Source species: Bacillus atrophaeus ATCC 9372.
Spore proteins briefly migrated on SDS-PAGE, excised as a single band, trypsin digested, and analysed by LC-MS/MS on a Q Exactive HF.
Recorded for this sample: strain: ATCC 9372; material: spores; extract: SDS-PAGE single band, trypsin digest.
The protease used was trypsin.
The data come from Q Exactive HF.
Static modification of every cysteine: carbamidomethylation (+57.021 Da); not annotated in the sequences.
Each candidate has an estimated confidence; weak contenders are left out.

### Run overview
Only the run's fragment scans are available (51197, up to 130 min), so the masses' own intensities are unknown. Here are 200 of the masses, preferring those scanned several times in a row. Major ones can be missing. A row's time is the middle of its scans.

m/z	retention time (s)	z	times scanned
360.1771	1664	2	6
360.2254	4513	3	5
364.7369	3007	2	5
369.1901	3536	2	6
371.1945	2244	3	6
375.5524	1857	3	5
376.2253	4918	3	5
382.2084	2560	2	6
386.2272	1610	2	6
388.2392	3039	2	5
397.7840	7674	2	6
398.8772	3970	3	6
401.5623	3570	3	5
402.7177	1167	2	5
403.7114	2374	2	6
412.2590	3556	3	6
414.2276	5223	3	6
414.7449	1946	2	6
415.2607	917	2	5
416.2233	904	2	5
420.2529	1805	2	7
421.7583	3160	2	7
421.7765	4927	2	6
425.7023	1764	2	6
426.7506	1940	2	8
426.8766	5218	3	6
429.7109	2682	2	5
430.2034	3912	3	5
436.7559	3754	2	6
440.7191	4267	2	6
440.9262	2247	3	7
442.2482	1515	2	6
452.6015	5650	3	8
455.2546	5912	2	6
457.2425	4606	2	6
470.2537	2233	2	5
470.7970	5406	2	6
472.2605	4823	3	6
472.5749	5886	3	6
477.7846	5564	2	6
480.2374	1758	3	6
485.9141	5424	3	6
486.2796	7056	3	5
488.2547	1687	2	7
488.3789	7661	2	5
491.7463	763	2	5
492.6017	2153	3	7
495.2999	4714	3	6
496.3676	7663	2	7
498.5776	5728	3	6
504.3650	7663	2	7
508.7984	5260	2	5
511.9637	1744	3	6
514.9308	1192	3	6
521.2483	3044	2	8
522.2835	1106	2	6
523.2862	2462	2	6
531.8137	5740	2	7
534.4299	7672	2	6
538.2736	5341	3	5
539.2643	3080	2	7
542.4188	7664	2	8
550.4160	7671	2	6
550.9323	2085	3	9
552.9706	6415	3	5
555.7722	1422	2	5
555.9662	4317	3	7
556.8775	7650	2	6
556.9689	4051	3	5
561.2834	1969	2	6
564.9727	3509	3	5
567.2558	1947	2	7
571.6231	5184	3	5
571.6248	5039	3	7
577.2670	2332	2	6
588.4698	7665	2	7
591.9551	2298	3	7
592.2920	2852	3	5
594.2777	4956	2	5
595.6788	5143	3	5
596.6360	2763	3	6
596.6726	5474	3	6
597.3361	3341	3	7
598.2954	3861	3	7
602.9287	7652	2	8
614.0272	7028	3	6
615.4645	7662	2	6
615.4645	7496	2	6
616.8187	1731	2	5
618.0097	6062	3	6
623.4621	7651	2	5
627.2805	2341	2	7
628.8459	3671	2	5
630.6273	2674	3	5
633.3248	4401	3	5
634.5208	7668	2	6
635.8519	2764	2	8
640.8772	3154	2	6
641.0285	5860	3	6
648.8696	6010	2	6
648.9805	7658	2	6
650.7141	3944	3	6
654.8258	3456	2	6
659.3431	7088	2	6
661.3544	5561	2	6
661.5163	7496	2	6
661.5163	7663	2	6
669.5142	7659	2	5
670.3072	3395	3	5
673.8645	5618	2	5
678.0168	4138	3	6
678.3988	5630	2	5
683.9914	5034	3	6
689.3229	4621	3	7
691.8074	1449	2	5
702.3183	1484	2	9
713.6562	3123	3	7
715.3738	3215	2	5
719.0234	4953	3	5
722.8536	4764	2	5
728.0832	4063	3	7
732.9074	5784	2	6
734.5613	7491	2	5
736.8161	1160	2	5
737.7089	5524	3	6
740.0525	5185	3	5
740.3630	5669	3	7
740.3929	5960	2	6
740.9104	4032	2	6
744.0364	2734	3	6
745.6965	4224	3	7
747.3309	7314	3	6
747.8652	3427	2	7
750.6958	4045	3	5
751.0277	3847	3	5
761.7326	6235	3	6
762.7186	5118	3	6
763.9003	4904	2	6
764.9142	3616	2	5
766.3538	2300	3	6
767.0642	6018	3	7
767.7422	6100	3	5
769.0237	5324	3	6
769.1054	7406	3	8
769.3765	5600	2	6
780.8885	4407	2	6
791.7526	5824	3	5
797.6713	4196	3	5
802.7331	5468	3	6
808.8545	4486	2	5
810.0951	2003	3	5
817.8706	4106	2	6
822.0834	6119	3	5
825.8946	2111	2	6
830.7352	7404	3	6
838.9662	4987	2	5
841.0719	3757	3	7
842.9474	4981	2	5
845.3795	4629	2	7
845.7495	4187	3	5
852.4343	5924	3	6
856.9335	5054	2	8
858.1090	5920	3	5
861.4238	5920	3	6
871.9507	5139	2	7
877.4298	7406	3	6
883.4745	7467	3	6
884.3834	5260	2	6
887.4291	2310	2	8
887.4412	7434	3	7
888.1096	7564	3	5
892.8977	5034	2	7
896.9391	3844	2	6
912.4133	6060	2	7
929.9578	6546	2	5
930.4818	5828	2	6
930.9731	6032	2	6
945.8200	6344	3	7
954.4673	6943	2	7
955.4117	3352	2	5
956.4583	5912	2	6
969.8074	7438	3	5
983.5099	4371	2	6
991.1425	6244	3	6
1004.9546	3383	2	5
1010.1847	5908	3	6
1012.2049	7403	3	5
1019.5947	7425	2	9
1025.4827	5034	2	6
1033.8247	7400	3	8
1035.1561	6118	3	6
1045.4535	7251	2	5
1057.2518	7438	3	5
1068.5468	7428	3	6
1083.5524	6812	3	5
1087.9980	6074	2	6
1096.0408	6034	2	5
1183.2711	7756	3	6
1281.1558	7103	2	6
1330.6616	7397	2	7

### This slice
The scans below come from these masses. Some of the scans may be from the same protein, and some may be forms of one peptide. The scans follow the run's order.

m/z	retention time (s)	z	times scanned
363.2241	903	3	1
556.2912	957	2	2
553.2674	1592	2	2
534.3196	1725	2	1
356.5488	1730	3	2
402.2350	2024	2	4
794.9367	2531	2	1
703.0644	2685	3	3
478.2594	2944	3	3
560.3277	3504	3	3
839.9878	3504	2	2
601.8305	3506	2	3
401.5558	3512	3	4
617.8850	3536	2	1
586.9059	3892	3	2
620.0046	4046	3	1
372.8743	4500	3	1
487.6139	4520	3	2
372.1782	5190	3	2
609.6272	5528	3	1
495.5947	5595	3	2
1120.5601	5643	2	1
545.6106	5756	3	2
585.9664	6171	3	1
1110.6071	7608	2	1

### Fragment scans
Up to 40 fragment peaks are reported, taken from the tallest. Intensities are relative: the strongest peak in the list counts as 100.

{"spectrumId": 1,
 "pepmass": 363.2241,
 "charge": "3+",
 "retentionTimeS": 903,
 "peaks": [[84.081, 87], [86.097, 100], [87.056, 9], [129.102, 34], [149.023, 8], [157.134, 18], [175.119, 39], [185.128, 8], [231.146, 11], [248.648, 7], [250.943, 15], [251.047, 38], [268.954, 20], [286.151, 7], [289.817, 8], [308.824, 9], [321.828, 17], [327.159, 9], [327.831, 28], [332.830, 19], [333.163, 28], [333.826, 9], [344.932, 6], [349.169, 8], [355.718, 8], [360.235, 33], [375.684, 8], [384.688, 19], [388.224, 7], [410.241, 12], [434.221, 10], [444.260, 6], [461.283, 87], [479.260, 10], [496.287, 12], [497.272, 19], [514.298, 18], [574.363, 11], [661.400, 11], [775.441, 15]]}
Fragment matches: y1 at 175.12, y3 at 360.24, y4 at 461.28, y4(2+) at 231.15, y5 at 574.36, y6 at 661.40, y7 at 775.44, y7(2+) at 388.22, b5 at 514.30, y4-NH3 at 444.26, b4-NH3 at 410.24, b5-H2O at 496.29, b5-NH3 at 497.27, b5-H2O(2+) at 248.65, internal-AL-CO at 157.13, internal-AL at 185.13, immonium K-NH3 at 84.08, immonium L/I at 86.10, immonium N at 87.06
Candidates:
- KALNSLTGKR (99%)
Source protein: Small ribosomal subunit protein uS3 (rpsC, A0ABM5M3U0)

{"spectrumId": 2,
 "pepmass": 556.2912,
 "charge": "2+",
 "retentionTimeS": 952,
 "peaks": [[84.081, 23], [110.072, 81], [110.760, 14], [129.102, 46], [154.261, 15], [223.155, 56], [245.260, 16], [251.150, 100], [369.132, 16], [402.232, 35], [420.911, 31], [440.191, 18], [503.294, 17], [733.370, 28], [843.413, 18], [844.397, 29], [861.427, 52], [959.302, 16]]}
Fragment matches: y4 at 402.23, y7 at 733.37, y8 at 861.43, b2 at 251.15, y1-H2O at 129.10, y8-H2O at 843.41, y8-NH3 at 844.40, a2 at 223.16, immonium K-NH3 at 84.08, immonium H at 110.07
Candidates:
- HLQTETPSAK (90%)
Source protein: non-specific serine/threonine protein kinase (BATR1942_05680, A0ABM5LW62)

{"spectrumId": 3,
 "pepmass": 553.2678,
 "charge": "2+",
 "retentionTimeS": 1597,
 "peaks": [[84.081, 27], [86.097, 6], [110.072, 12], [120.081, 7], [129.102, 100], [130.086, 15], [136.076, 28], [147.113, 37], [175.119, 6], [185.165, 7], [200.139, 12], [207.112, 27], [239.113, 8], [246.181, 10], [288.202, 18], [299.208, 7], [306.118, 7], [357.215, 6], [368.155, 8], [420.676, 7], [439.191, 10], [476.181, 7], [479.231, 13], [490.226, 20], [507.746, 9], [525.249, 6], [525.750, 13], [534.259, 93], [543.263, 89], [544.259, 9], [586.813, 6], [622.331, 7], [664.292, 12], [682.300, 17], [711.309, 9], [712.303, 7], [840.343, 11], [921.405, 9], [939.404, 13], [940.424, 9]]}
Fragment matches: none made
Candidates: none found

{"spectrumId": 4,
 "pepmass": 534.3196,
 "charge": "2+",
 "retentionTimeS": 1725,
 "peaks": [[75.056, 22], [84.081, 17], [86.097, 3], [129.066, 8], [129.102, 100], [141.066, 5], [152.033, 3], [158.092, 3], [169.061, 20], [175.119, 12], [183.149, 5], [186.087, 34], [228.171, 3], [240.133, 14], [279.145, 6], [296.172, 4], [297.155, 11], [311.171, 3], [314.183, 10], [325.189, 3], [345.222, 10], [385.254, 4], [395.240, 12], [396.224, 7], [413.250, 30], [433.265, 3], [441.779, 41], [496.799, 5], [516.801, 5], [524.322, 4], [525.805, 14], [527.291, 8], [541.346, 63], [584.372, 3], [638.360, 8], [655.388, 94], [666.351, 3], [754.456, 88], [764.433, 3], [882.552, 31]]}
Fragment matches: y1 at 175.12, y3 at 345.22, y5 at 541.35, y6 at 655.39, y7 at 754.46, y8 at 882.55, y8(2+) at 441.78, b2 at 186.09, b3 at 314.18, b4 at 413.25, b5 at 527.29, y5-NH3 at 524.32, y6-NH3 at 638.36, y8-NH3(2+) at 433.27, b2-NH3 at 169.06, b3-H2O at 296.17, b3-NH3 at 297.16, b4-H2O at 395.24, b4-NH3 at 396.22, a2 at 158.09, a4 at 385.25, parent-NH3(2+) at 525.81, internal-KV at 228.17, internal-VNP at 311.17, immonium K-NH3 at 84.08, immonium L/I at 86.10
Candidates:
- GQKVNPVGLR (99%)
Source protein: Small ribosomal subunit protein uS3 (rpsC, A0ABM5M3U0)

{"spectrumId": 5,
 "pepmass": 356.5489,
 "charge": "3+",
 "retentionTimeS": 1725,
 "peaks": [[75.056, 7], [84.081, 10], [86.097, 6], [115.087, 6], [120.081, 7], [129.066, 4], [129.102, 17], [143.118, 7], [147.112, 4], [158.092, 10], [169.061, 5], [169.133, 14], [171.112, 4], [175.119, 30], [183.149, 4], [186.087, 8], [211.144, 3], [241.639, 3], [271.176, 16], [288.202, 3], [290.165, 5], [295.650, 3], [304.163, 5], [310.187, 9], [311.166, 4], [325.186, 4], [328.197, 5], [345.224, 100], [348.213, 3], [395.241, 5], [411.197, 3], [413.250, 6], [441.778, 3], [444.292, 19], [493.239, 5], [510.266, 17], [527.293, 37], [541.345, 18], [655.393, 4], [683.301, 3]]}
The same neutral mass as scan 4, at another charge and at about the same time. Shared peaks include that scan's b2, b4, b5, y1, y3, y5, y6 and y8(2+).
Fragment matches: y1 at 175.12, y2 at 288.20, y3 at 345.22, y4 at 444.29, y5 at 541.35, y5(2+) at 271.18, y6 at 655.39, y6(2+) at 328.20, y8(2+) at 441.78, b2 at 186.09, b4 at 413.25, b5 at 527.29, b2-NH3 at 169.06, b4-H2O at 395.24, b5-NH3 at 510.27, b6-NH3(2+) at 304.16, a2 at 158.09, internal-GL-CO at 143.12, internal-GL at 171.11, immonium K-NH3 at 84.08, immonium L/I at 86.10
Candidates:
- GQKVNPVGLR (99%)
Source protein: Small ribosomal subunit protein uS3 (rpsC, A0ABM5M3U0)

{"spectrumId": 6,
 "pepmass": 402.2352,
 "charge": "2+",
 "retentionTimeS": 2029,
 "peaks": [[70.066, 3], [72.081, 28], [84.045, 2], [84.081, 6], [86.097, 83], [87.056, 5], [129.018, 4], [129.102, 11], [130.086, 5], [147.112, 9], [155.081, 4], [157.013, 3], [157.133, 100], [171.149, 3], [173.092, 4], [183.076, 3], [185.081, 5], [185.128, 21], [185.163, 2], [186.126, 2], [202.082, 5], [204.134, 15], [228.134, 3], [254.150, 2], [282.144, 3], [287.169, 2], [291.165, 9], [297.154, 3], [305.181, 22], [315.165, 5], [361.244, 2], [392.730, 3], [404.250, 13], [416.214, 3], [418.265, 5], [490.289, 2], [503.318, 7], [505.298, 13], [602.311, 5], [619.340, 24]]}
Fragment matches: y1 at 147.11, y2 at 204.13, y3 at 305.18, y4 at 418.27, y5 at 505.30, y6 at 619.34, b2 at 185.13, y1-H2O at 129.10, y1-NH3 at 130.09, y3-H2O at 287.17, y6-NH3 at 602.31, b3-NH3 at 282.14, a2 at 157.13, internal-NS at 202.08, internal-LN at 228.13, internal-LNS-H2O at 297.15, internal-LNS at 315.17, internal-NSLT at 416.21, immonium K-NH3 at 84.08, immonium L/I at 86.10, immonium N at 87.06
Candidates:
- ALNSLTGK (99%)
Source protein: Small ribosomal subunit protein uS3 (rpsC, A0ABM5M3U0)

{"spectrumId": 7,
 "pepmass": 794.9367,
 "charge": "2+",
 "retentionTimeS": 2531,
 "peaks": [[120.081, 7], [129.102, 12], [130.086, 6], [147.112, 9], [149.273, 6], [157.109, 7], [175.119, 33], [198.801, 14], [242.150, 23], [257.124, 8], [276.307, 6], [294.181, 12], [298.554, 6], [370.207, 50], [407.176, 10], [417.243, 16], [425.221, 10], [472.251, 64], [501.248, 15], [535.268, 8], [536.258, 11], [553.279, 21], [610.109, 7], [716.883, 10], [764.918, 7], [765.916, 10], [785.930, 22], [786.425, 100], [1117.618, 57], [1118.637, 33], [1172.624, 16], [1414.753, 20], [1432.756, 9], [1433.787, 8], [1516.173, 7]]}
Fragment matches: y1 at 175.12, y3 at 417.24, y10 at 1117.62, y13 at 1432.76, y13(2+) at 716.88, b4 at 472.25, b11 at 1172.62, b13 at 1414.75, y1-H2O at 157.11, parent-H2O(2+) at 785.93, parent-NH3(2+) at 786.43
Candidates:
- RLSDASVSKVEIER (90%)
Source protein: Small ribosomal subunit protein uS3 (rpsC, A0ABM5M3U0)

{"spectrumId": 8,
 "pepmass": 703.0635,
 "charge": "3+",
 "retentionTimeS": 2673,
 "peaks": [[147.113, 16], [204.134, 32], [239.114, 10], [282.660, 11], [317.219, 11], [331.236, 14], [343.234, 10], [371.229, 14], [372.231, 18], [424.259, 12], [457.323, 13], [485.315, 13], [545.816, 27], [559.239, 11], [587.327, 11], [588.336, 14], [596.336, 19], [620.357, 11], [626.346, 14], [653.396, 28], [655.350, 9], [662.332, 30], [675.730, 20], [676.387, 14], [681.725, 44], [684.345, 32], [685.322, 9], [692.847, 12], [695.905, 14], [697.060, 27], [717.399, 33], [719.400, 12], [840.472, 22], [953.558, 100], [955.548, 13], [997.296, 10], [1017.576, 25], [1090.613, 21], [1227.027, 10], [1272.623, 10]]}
Fragment matches: y1 at 147.11, y2 at 204.13, y3 at 317.22, y7 at 717.40, y10 at 1017.58, b6 at 626.35, b8 at 840.47, b9 at 953.56, b10 at 1090.61, b10(2+) at 545.82, b11(2+) at 596.34, b13(2+) at 695.91, y7-CH4SO at 653.40, b3-H2O at 239.11, b11-H2O(2+) at 587.33, parent-H2O(3+) at 697.06
Candidates:
- AANRVNITIHTAKPGM(ox)VIGK (90%)
Source protein: Small ribosomal subunit protein uS3 (rpsC, A0ABM5M3U0)

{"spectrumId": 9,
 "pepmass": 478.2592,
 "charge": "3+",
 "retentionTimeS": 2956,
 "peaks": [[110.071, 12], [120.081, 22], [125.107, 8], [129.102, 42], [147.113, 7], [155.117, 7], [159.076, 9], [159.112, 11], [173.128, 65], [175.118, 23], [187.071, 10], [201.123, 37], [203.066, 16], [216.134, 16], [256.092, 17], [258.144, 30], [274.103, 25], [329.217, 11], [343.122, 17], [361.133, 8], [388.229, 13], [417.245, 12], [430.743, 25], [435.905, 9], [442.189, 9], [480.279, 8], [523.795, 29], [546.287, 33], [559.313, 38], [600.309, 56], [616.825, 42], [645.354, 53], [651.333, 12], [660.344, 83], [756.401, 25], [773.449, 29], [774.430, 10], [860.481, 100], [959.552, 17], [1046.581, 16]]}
Fragment matches: y1 at 175.12, y3 at 417.25, y4 at 546.29, y5 at 645.35, y6 at 773.45, y7 at 860.48, y7(2+) at 430.74, y8 at 959.55, y8(2+) at 480.28, y9 at 1046.58, y9(2+) at 523.80, y10(2+) at 559.31, y11(2+) at 616.83, y12(2+) at 660.34, b2 at 201.12, y12-H2O(2+) at 651.33, a2 at 173.13, internal-AS at 159.08, internal-DA at 187.07, internal-SD at 203.07, internal-SK at 216.13, internal-SDA-H2O at 256.09, internal-ASV at 258.14, internal-SDA at 274.10, internal-SDAS at 361.13
Candidates:
- LSDASVSKVEIER (99%)
Source protein: Small ribosomal subunit protein uS3 (rpsC, A0ABM5M3U0)

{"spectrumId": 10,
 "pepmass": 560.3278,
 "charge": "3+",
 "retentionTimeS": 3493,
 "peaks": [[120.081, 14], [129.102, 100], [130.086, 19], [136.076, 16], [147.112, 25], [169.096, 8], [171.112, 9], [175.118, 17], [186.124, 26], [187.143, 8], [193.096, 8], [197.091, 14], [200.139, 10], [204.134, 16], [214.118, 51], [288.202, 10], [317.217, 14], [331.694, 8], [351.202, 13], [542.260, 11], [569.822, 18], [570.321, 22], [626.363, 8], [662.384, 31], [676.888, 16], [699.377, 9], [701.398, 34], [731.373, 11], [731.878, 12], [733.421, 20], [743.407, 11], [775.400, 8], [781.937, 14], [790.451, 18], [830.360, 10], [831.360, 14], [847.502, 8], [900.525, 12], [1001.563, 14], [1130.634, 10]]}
Compared with scan 8, this peptide measures about 428.21 Da lighter. Recurring here: scan 8's y1, y2 and y3.
Fragment matches: y1 at 147.11, y2 at 204.13, y3 at 317.22, y7 at 701.40, y7(2+) at 351.20, y9 at 900.53, y11(2+) at 569.82, y12(2+) at 626.36, y13(2+) at 676.89, y15(2+) at 790.45, b2 at 214.12, y1-H2O at 129.10, y1-NH3 at 130.09, y15-NH3(2+) at 781.94, b2-NH3 at 197.09, a2 at 186.12, internal-IG at 171.11, internal-AK at 200.14, y11(2+) iso1 at 570.32
Candidates:
- VNITIHTAKPGMVIGK (99%)
Source protein: Small ribosomal subunit protein uS3 (rpsC, A0ABM5M3U0)

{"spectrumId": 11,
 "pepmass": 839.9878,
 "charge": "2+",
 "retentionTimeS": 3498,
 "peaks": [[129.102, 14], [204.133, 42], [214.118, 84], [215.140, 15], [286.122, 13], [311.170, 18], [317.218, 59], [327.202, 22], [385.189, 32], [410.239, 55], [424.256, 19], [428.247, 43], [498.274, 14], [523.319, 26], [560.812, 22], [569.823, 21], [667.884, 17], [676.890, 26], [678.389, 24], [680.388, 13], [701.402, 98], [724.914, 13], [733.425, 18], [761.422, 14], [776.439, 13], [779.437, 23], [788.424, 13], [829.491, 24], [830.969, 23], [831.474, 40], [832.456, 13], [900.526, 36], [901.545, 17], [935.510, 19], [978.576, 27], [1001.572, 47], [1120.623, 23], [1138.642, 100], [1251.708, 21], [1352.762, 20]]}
Same neutral mass as scan 10, in a different charge state and at about the same time. Recurring here: that scan's b2, y2, y3, y7, y9, y11(2+) and y13(2+).
Fragment matches: y2 at 204.13, y3 at 317.22, y7 at 701.40, y8 at 829.49, y9 at 900.53, y10 at 1001.57, y11 at 1138.64, y11(2+) at 569.82, y12 at 1251.71, y13 at 1352.76, y13(2+) at 676.89, y14(2+) at 733.43, b2 at 214.12, b3 at 327.20, b4 at 428.25, b6 at 678.39, b7 at 779.44, b9 at 978.58, y1-H2O at 129.10, y11-H2O at 1120.62, y11-H2O(2+) at 560.81, y13-H2O(2+) at 667.88, y14-NH3(2+) at 724.91, b4-H2O at 410.24, b5-H2O at 523.32, b7-H2O at 761.42, b8-H2O at 832.46, parent-H2O(2+) at 830.97, parent-NH3(2+) at 831.47, internal-IT at 215.14, internal-PGM at 286.12, internal-PGMV at 385.19, internal-PGMVI at 498.27
Candidates:
- VNITIHTAKPGMVIGK (99%)
Source protein: Small ribosomal subunit protein uS3 (rpsC, A0ABM5M3U0)

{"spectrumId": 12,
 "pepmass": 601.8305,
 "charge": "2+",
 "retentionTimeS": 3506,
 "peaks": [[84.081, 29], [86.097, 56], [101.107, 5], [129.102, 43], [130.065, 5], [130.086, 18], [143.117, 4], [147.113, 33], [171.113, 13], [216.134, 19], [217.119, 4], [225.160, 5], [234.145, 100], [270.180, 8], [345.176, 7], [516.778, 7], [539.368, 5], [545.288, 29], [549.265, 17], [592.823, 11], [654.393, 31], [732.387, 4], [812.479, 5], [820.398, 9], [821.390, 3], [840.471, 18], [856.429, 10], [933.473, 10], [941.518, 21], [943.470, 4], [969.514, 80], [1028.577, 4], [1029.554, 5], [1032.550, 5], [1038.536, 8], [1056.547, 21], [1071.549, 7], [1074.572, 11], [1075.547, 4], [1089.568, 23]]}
Fragment matches: y1 at 147.11, y2 at 234.15, y4 at 549.27, y6 at 820.40, y7 at 933.47, y8 at 1032.55, y8(2+) at 516.78, y9 at 1089.57, y9(2+) at 545.29, b2 at 171.11, b3 at 270.18, b5 at 539.37, b6 at 654.39, b7 at 840.47, b8 at 969.51, b9 at 1056.55, y1-H2O at 129.10, y1-NH3 at 130.09, y2-H2O at 216.13, y2-NH3 at 217.12, y3-H2O at 345.18, y9-H2O at 1071.55, b9-H2O at 1038.54, a2 at 143.12, a7 at 812.48, a8 at 941.52, parent-H2O(2+) at 592.82, immonium K-NH3 at 84.08, immonium L/I at 86.10, immonium K at 101.11
Candidates:
- IGVIRDWESK (99%)
Source protein: Small ribosomal subunit protein uS3 (rpsC, A0ABM5M3U0)

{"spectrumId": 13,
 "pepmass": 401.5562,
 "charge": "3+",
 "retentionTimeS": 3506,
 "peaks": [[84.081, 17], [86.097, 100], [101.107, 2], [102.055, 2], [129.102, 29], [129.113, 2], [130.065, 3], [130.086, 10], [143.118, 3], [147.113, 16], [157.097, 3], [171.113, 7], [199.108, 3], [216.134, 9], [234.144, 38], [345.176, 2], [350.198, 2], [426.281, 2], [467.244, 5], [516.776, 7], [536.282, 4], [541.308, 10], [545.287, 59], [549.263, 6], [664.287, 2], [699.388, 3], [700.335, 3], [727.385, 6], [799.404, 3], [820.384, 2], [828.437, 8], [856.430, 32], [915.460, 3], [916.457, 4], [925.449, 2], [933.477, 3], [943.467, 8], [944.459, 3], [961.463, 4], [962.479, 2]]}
The same neutral mass as scan 12, in a different charge state and at about the same time. Recurring here: scan 12's b2, y1, y2, y4, y7, y8(2+) and y9(2+).
Fragment matches: y1 at 147.11, y2 at 234.14, y4 at 549.26, y5 at 664.29, y7 at 933.48, y7(2+) at 467.24, y8(2+) at 516.78, y9(2+) at 545.29, b2 at 171.11, y1-H2O at 129.10, y1-NH3 at 130.09, y2-H2O at 216.13, y3-H2O at 345.18, y7-H2O at 915.46, y7-NH3 at 916.46, y9-H2O(2+) at 536.28, a2 at 143.12, internal-GV at 157.10, internal-GVIR at 426.28, immonium K-NH3 at 84.08, immonium L/I at 86.10, immonium K at 101.11, immonium E at 102.06, immonium R at 129.11
Candidates:
- IGVIRDWESK (99%)
Source protein: Small ribosomal subunit protein uS3 (rpsC, A0ABM5M3U0)

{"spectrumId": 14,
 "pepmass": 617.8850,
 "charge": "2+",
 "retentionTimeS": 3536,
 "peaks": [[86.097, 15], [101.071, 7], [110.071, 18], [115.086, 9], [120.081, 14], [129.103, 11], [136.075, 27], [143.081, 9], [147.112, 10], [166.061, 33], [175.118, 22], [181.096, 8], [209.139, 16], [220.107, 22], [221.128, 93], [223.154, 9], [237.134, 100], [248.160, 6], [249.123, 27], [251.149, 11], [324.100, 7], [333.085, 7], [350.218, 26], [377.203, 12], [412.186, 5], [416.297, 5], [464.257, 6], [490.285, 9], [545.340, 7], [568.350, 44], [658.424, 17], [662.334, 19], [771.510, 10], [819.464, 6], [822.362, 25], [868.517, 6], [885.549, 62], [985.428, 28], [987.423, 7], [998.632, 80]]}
Fragment matches: y1 at 175.12, y3 at 416.30, y4 at 545.34, y5 at 658.42, y6 at 771.51, y7 at 885.55, y8 at 998.63, y9(2+) at 568.35, b2 at 237.13, b3 at 350.22, b4 at 464.26, b7 at 819.46, y7-NH3 at 868.52, a2 at 209.14, internal-HI-CO at 223.15, internal-HI at 251.15, immonium L/I at 86.10, immonium H at 110.07
Candidates:
- VHINILEIKR (99%)
Source protein: Small ribosomal subunit protein uS3 (rpsC, A0ABM5M3U0)
Likely also present: TFYCGDITEK, 2+, precursor 617.28. Ions: y1 at 147.11, b2 at 249.12, y3 at 377.20, b3 at 412.19, y4 at 490.29, y6 at 662.33, y7 at 822.36, y8 at 985.43

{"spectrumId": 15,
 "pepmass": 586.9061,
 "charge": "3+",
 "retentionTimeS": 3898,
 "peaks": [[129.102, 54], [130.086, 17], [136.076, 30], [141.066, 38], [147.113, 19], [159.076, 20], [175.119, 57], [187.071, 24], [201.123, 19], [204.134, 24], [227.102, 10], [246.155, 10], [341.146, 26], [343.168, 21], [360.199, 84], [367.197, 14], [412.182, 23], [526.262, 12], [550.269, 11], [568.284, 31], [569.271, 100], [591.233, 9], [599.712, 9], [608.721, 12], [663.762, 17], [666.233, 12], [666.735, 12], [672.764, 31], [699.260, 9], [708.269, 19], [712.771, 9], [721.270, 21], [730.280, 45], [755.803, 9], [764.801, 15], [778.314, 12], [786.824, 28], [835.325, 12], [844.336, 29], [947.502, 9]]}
Fragment matches: y1 at 147.11, y2 at 204.13, y3 at 367.20, y11(2+) at 591.23, y12(2+) at 672.76, y13(2+) at 730.28, y14(2+) at 786.82, y15(2+) at 844.34, b2 at 187.07, y1-H2O at 129.10, y1-NH3 at 130.09, y12-H2O(2+) at 663.76, y13-H2O(2+) at 721.27, y14-NH3(2+) at 778.31, y15-H2O(2+) at 835.33, a2 at 159.08, immonium Y at 136.08
Candidates:
- ADIDYATSEADTTYGK + a calcium ion in place of two protons (+37.947 Da) (site open) (90%)
Source protein: Small ribosomal subunit protein uS3 (rpsC, A0ABM5M3U0)

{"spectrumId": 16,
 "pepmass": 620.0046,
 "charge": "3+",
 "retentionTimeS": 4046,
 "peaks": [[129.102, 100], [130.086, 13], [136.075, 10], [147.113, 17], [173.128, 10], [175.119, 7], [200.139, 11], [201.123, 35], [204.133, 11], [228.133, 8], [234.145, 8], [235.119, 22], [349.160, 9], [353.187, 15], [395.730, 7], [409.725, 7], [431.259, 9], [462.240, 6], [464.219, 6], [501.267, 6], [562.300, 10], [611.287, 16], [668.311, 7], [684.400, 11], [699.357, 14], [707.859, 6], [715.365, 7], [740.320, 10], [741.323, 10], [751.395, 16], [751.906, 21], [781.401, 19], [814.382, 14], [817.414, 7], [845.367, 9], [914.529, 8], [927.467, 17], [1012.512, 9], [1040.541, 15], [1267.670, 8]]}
Fragment matches: y1 at 147.11, y4 at 431.26, y5 at 562.30, y6 at 699.36, y7 at 814.38, y8 at 927.47, y9 at 1040.54, y11 at 1267.67, y13(2+) at 751.40, y13(3+) at 501.27, b6(2+) at 353.19, b7(2+) at 409.73, y1-H2O at 129.10, y1-NH3 at 130.09, a2 at 201.12, internal-PHN at 349.16, internal-PHNI at 462.24
Candidates:
- DIKPHNILIDHMGNIK (99%)
Source protein: non-specific serine/threonine protein kinase (BATR1942_05680, A0ABM5LW62)

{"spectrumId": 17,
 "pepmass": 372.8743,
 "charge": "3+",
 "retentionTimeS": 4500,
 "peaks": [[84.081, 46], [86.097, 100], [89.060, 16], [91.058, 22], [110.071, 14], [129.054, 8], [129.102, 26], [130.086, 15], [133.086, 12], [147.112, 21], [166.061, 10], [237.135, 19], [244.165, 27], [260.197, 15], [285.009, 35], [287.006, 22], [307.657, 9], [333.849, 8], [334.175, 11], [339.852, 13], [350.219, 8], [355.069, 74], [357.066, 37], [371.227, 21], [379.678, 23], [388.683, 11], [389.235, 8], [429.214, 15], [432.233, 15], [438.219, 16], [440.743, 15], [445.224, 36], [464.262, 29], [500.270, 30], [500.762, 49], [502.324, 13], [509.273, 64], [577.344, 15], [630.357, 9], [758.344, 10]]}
Against scan 14, this peptide measures about 118.15 Da lighter. Shared peaks include scan 14's b2, b3 and b4. Moved by the same mass, divided by the ion's charge: that scan's y9(2+) to 509.27 (y8(2+) here).
Fragment matches: y1 at 147.11, y2 at 260.20, y7(2+) at 440.74, y8(2+) at 509.27, y8(3+) at 339.85, b2 at 237.14, b3 at 350.22, b4 at 464.26, b5 at 577.34, b7(2+) at 429.21, y1-H2O at 129.10, y1-NH3 at 130.09, y7-NH3(2+) at 432.23, y8-H2O(2+) at 500.27, y8-NH3(2+) at 500.76, immonium K-NH3 at 84.08, immonium L/I at 86.10, immonium H at 110.07
Candidates:
- VHINILEIK, carrying a calcium ion in place of two protons (+37.947 Da) at an undetermined site (90%)
Source protein: Small ribosomal subunit protein uS3 (rpsC, A0ABM5M3U0)

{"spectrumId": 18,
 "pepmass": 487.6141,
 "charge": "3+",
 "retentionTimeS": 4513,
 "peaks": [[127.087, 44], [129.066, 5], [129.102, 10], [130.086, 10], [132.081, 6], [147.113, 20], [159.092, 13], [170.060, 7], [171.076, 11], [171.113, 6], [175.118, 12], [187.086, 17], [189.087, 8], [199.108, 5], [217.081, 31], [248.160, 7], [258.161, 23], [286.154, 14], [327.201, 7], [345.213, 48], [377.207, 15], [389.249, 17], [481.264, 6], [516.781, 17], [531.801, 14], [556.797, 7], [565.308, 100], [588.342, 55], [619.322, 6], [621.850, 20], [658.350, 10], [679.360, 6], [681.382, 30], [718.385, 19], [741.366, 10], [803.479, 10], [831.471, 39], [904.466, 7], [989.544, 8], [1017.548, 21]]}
Fragment matches: y1 at 147.11, y2 at 248.16, y3 at 345.21, y9(2+) at 531.80, y10(2+) at 588.34, y11(2+) at 681.38, b2 at 286.15, b7 at 904.47, y1-H2O at 129.10, y1-NH3 at 130.09, y3-H2O at 327.20, a2 at 258.16, immonium W at 159.09
Candidates:
- VWIYRGEVLPTK (99%)
Source protein: Small ribosomal subunit protein uS3 (rpsC, A0ABM5M3U0)

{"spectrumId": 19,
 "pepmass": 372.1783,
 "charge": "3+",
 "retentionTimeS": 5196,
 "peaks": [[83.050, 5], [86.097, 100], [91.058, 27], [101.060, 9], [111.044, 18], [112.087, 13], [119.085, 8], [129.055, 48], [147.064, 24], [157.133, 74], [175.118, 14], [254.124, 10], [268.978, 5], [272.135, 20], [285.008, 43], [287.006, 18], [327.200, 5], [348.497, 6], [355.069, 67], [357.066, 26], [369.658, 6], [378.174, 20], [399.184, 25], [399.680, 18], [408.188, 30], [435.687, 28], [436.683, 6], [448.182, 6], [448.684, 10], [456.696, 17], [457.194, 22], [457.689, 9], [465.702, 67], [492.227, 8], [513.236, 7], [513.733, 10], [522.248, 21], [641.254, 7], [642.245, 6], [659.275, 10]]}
Fragment matches: none made
Candidates: not identified

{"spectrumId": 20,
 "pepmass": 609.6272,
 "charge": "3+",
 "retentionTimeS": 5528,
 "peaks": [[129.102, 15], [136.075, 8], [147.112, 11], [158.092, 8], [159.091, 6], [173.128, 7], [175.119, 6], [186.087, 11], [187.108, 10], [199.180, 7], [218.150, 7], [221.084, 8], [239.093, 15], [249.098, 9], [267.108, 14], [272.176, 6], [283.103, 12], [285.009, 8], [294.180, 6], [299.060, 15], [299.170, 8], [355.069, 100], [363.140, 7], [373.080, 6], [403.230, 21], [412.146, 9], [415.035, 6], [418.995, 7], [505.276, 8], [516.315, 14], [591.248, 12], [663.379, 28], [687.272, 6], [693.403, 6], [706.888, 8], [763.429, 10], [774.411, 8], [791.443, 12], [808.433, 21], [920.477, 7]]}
Fragment matches: none made
Candidates: no reliable match

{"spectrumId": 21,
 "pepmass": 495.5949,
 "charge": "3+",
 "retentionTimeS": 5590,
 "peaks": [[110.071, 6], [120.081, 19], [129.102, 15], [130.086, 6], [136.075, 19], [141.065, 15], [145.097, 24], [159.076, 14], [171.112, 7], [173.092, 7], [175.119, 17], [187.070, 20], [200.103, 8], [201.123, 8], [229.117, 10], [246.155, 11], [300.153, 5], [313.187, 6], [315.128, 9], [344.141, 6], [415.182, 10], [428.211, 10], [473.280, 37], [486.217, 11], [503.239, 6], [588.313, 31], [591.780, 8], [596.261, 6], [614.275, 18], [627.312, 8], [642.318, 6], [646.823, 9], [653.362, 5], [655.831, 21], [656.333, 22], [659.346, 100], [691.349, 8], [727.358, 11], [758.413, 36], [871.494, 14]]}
Fragment matches: y1 at 175.12, y2 at 246.16, y4 at 473.28, y5 at 588.31, y6 at 659.35, y7 at 758.41, y8 at 871.49, b2 at 187.07, b3 at 300.15, b4 at 415.18, b5 at 486.22, b6 at 614.28, b7 at 727.36, y6-NH3 at 642.32, b6-H2O at 596.26, a2 at 159.08, internal-VA at 171.11, internal-AQ at 200.10, internal-DL-CO at 201.12, internal-DL at 229.12, internal-AQL at 313.19, internal-DAQ at 315.13, internal-DLD at 344.14, internal-LDAQ at 428.21
Candidates:
- ADLDAQLVADNIAR (99%)
Source protein: Small ribosomal subunit protein uS3 (rpsC, A0ABM5M3U0)

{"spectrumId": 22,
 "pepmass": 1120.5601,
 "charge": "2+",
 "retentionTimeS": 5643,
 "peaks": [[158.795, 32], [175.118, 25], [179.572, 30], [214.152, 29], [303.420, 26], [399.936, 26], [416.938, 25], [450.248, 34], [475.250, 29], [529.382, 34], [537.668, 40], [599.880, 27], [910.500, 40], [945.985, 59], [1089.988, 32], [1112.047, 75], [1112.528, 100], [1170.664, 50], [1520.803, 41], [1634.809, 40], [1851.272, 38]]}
Fragment matches: y1 at 175.12, y4 at 529.38, y7 at 910.50, y9 at 1170.66, y13 at 1634.81, y16(2+) at 945.99, parent-NH3(2+) at 1112.05
Candidates:
- WYAGKDYADFLHEDLKIR (90%)
Source protein: Small ribosomal subunit protein uS3 (rpsC, A0ABM5M3U0)

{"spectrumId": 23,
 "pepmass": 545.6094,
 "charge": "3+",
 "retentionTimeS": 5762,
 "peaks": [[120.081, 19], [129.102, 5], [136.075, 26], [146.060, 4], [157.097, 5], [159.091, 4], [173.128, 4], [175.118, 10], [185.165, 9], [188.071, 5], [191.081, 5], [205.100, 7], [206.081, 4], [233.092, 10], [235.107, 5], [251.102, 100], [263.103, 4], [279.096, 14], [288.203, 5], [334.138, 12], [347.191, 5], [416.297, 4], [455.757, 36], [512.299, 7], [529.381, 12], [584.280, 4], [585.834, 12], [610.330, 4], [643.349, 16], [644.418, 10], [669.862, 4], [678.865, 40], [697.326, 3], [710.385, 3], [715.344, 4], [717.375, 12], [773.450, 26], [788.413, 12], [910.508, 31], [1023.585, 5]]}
Compared with scan 22, the neutral mass is about 605.30 Da lighter. The peaks in common include scan 22's y1, y4 and y7. Moved by the same mass, divided by the ion's charge: scan 22's y16(2+) to 643.35 (y10(2+) here).
Fragment matches: y1 at 175.12, y2 at 288.20, y3 at 416.30, y4 at 529.38, y6 at 773.45, y7 at 910.51, y7(2+) at 455.76, y8 at 1023.59, y8(2+) at 512.30, y9(2+) at 585.83, y10(2+) at 643.35, y11(2+) at 678.87, b2 at 279.10, y11-H2O(2+) at 669.86, a2 at 251.10, internal-YA at 235.11, internal-DF at 263.10, internal-ADF at 334.14, immonium F at 120.08, immonium Y at 136.08
Candidates:
- DYADFLHEDLKIR (99%)
Source protein: Small ribosomal subunit protein uS3 (rpsC, A0ABM5M3U0)

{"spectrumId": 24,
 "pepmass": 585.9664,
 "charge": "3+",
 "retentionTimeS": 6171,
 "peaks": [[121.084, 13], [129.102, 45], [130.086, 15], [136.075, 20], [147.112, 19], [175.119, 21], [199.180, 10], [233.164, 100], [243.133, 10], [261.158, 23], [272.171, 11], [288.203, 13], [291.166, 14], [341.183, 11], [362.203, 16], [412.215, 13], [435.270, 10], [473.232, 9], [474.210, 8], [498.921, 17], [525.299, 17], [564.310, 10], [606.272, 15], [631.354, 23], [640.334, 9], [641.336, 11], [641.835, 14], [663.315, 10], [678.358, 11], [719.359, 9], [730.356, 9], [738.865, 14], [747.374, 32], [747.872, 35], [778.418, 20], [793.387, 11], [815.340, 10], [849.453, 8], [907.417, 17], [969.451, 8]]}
Fragment matches: y1 at 175.12, y2 at 288.20, y3 at 435.27, y4 at 564.31, y5 at 678.36, y6 at 793.39, y7 at 907.42, b5 at 631.35, b6 at 778.42, b7 at 849.45
Candidates:
- VLRFDFANDNEFIR (99%)
Source protein: non-specific serine/threonine protein kinase (BATR1942_05680, A0ABM5LW62)

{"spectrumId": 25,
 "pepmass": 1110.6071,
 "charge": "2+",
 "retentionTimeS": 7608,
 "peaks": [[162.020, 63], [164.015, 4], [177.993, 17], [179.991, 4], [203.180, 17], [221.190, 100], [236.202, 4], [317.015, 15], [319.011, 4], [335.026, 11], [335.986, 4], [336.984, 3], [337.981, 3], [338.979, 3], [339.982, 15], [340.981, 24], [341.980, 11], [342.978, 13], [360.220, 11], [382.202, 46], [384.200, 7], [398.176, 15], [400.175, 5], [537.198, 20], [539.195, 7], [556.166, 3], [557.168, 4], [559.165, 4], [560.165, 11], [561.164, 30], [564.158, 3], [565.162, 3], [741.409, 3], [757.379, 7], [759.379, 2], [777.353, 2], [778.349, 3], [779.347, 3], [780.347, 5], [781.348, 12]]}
Fragment matches: none made
Candidates: unidentified

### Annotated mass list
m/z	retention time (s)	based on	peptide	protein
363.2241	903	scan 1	KALNSLTGKR	rpsC
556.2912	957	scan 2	HLQTETPSAK	non-specific serine/threonine protein kinase (A0ABM5LW62)
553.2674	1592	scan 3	unknown	-
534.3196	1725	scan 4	GQKVNPVGLR	rpsC
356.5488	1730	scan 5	GQKVNPVGLR	rpsC
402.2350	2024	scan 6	ALNSLTGK	rpsC
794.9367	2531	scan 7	RLSDASVSKVEIER	rpsC
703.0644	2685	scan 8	AANRVNITIHTAKPGM(ox)VIGK	rpsC
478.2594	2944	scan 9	LSDASVSKVEIER	rpsC
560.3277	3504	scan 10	VNITIHTAKPGMVIGK	rpsC
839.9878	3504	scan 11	VNITIHTAKPGMVIGK	rpsC
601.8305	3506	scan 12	IGVIRDWESK	rpsC
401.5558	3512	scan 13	IGVIRDWESK	rpsC
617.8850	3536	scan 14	VHINILEIKR	rpsC
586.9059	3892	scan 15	ADIDYATSEADTTYGK plus a calcium ion in place of two protons (+37.947 Da), site not determined	rpsC
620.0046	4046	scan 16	DIKPHNILIDHMGNIK	non-specific serine/threonine protein kinase (A0ABM5LW62)
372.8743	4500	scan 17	VHINILEIK with a calcium ion in place of two protons (+37.947 Da) (unlocalised)	rpsC
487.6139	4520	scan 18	VWIYRGEVLPTK	rpsC
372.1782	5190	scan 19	unknown	-
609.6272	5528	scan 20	unknown	-
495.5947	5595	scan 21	ADLDAQLVADNIAR	rpsC
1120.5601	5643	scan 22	WYAGKDYADFLHEDLKIR	rpsC
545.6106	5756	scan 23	DYADFLHEDLKIR	rpsC
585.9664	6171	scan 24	VLRFDFANDNEFIR	non-specific serine/threonine protein kinase (A0ABM5LW62)
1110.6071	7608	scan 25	unknown	-

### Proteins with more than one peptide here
- Scans 1, 4, 5, 6, 7, 8, 9, 10, 11, 12, 13, 14, 15, 17, 18, 21, 22 and 23: 15 peptides of Small ribosomal subunit protein uS3 (rpsC, A0ABM5M3U0). These scans cover residues 2-39, 45-78, 88-121, 179-194 and 199-210 of its 218 residues.
- Scans 2, 16 and 24: 3 peptides of non-specific serine/threonine protein kinase (BATR1942_05680, A0ABM5LW62). These scans cover residues 41-54, 134-149 and 222-231 of its 646 residues.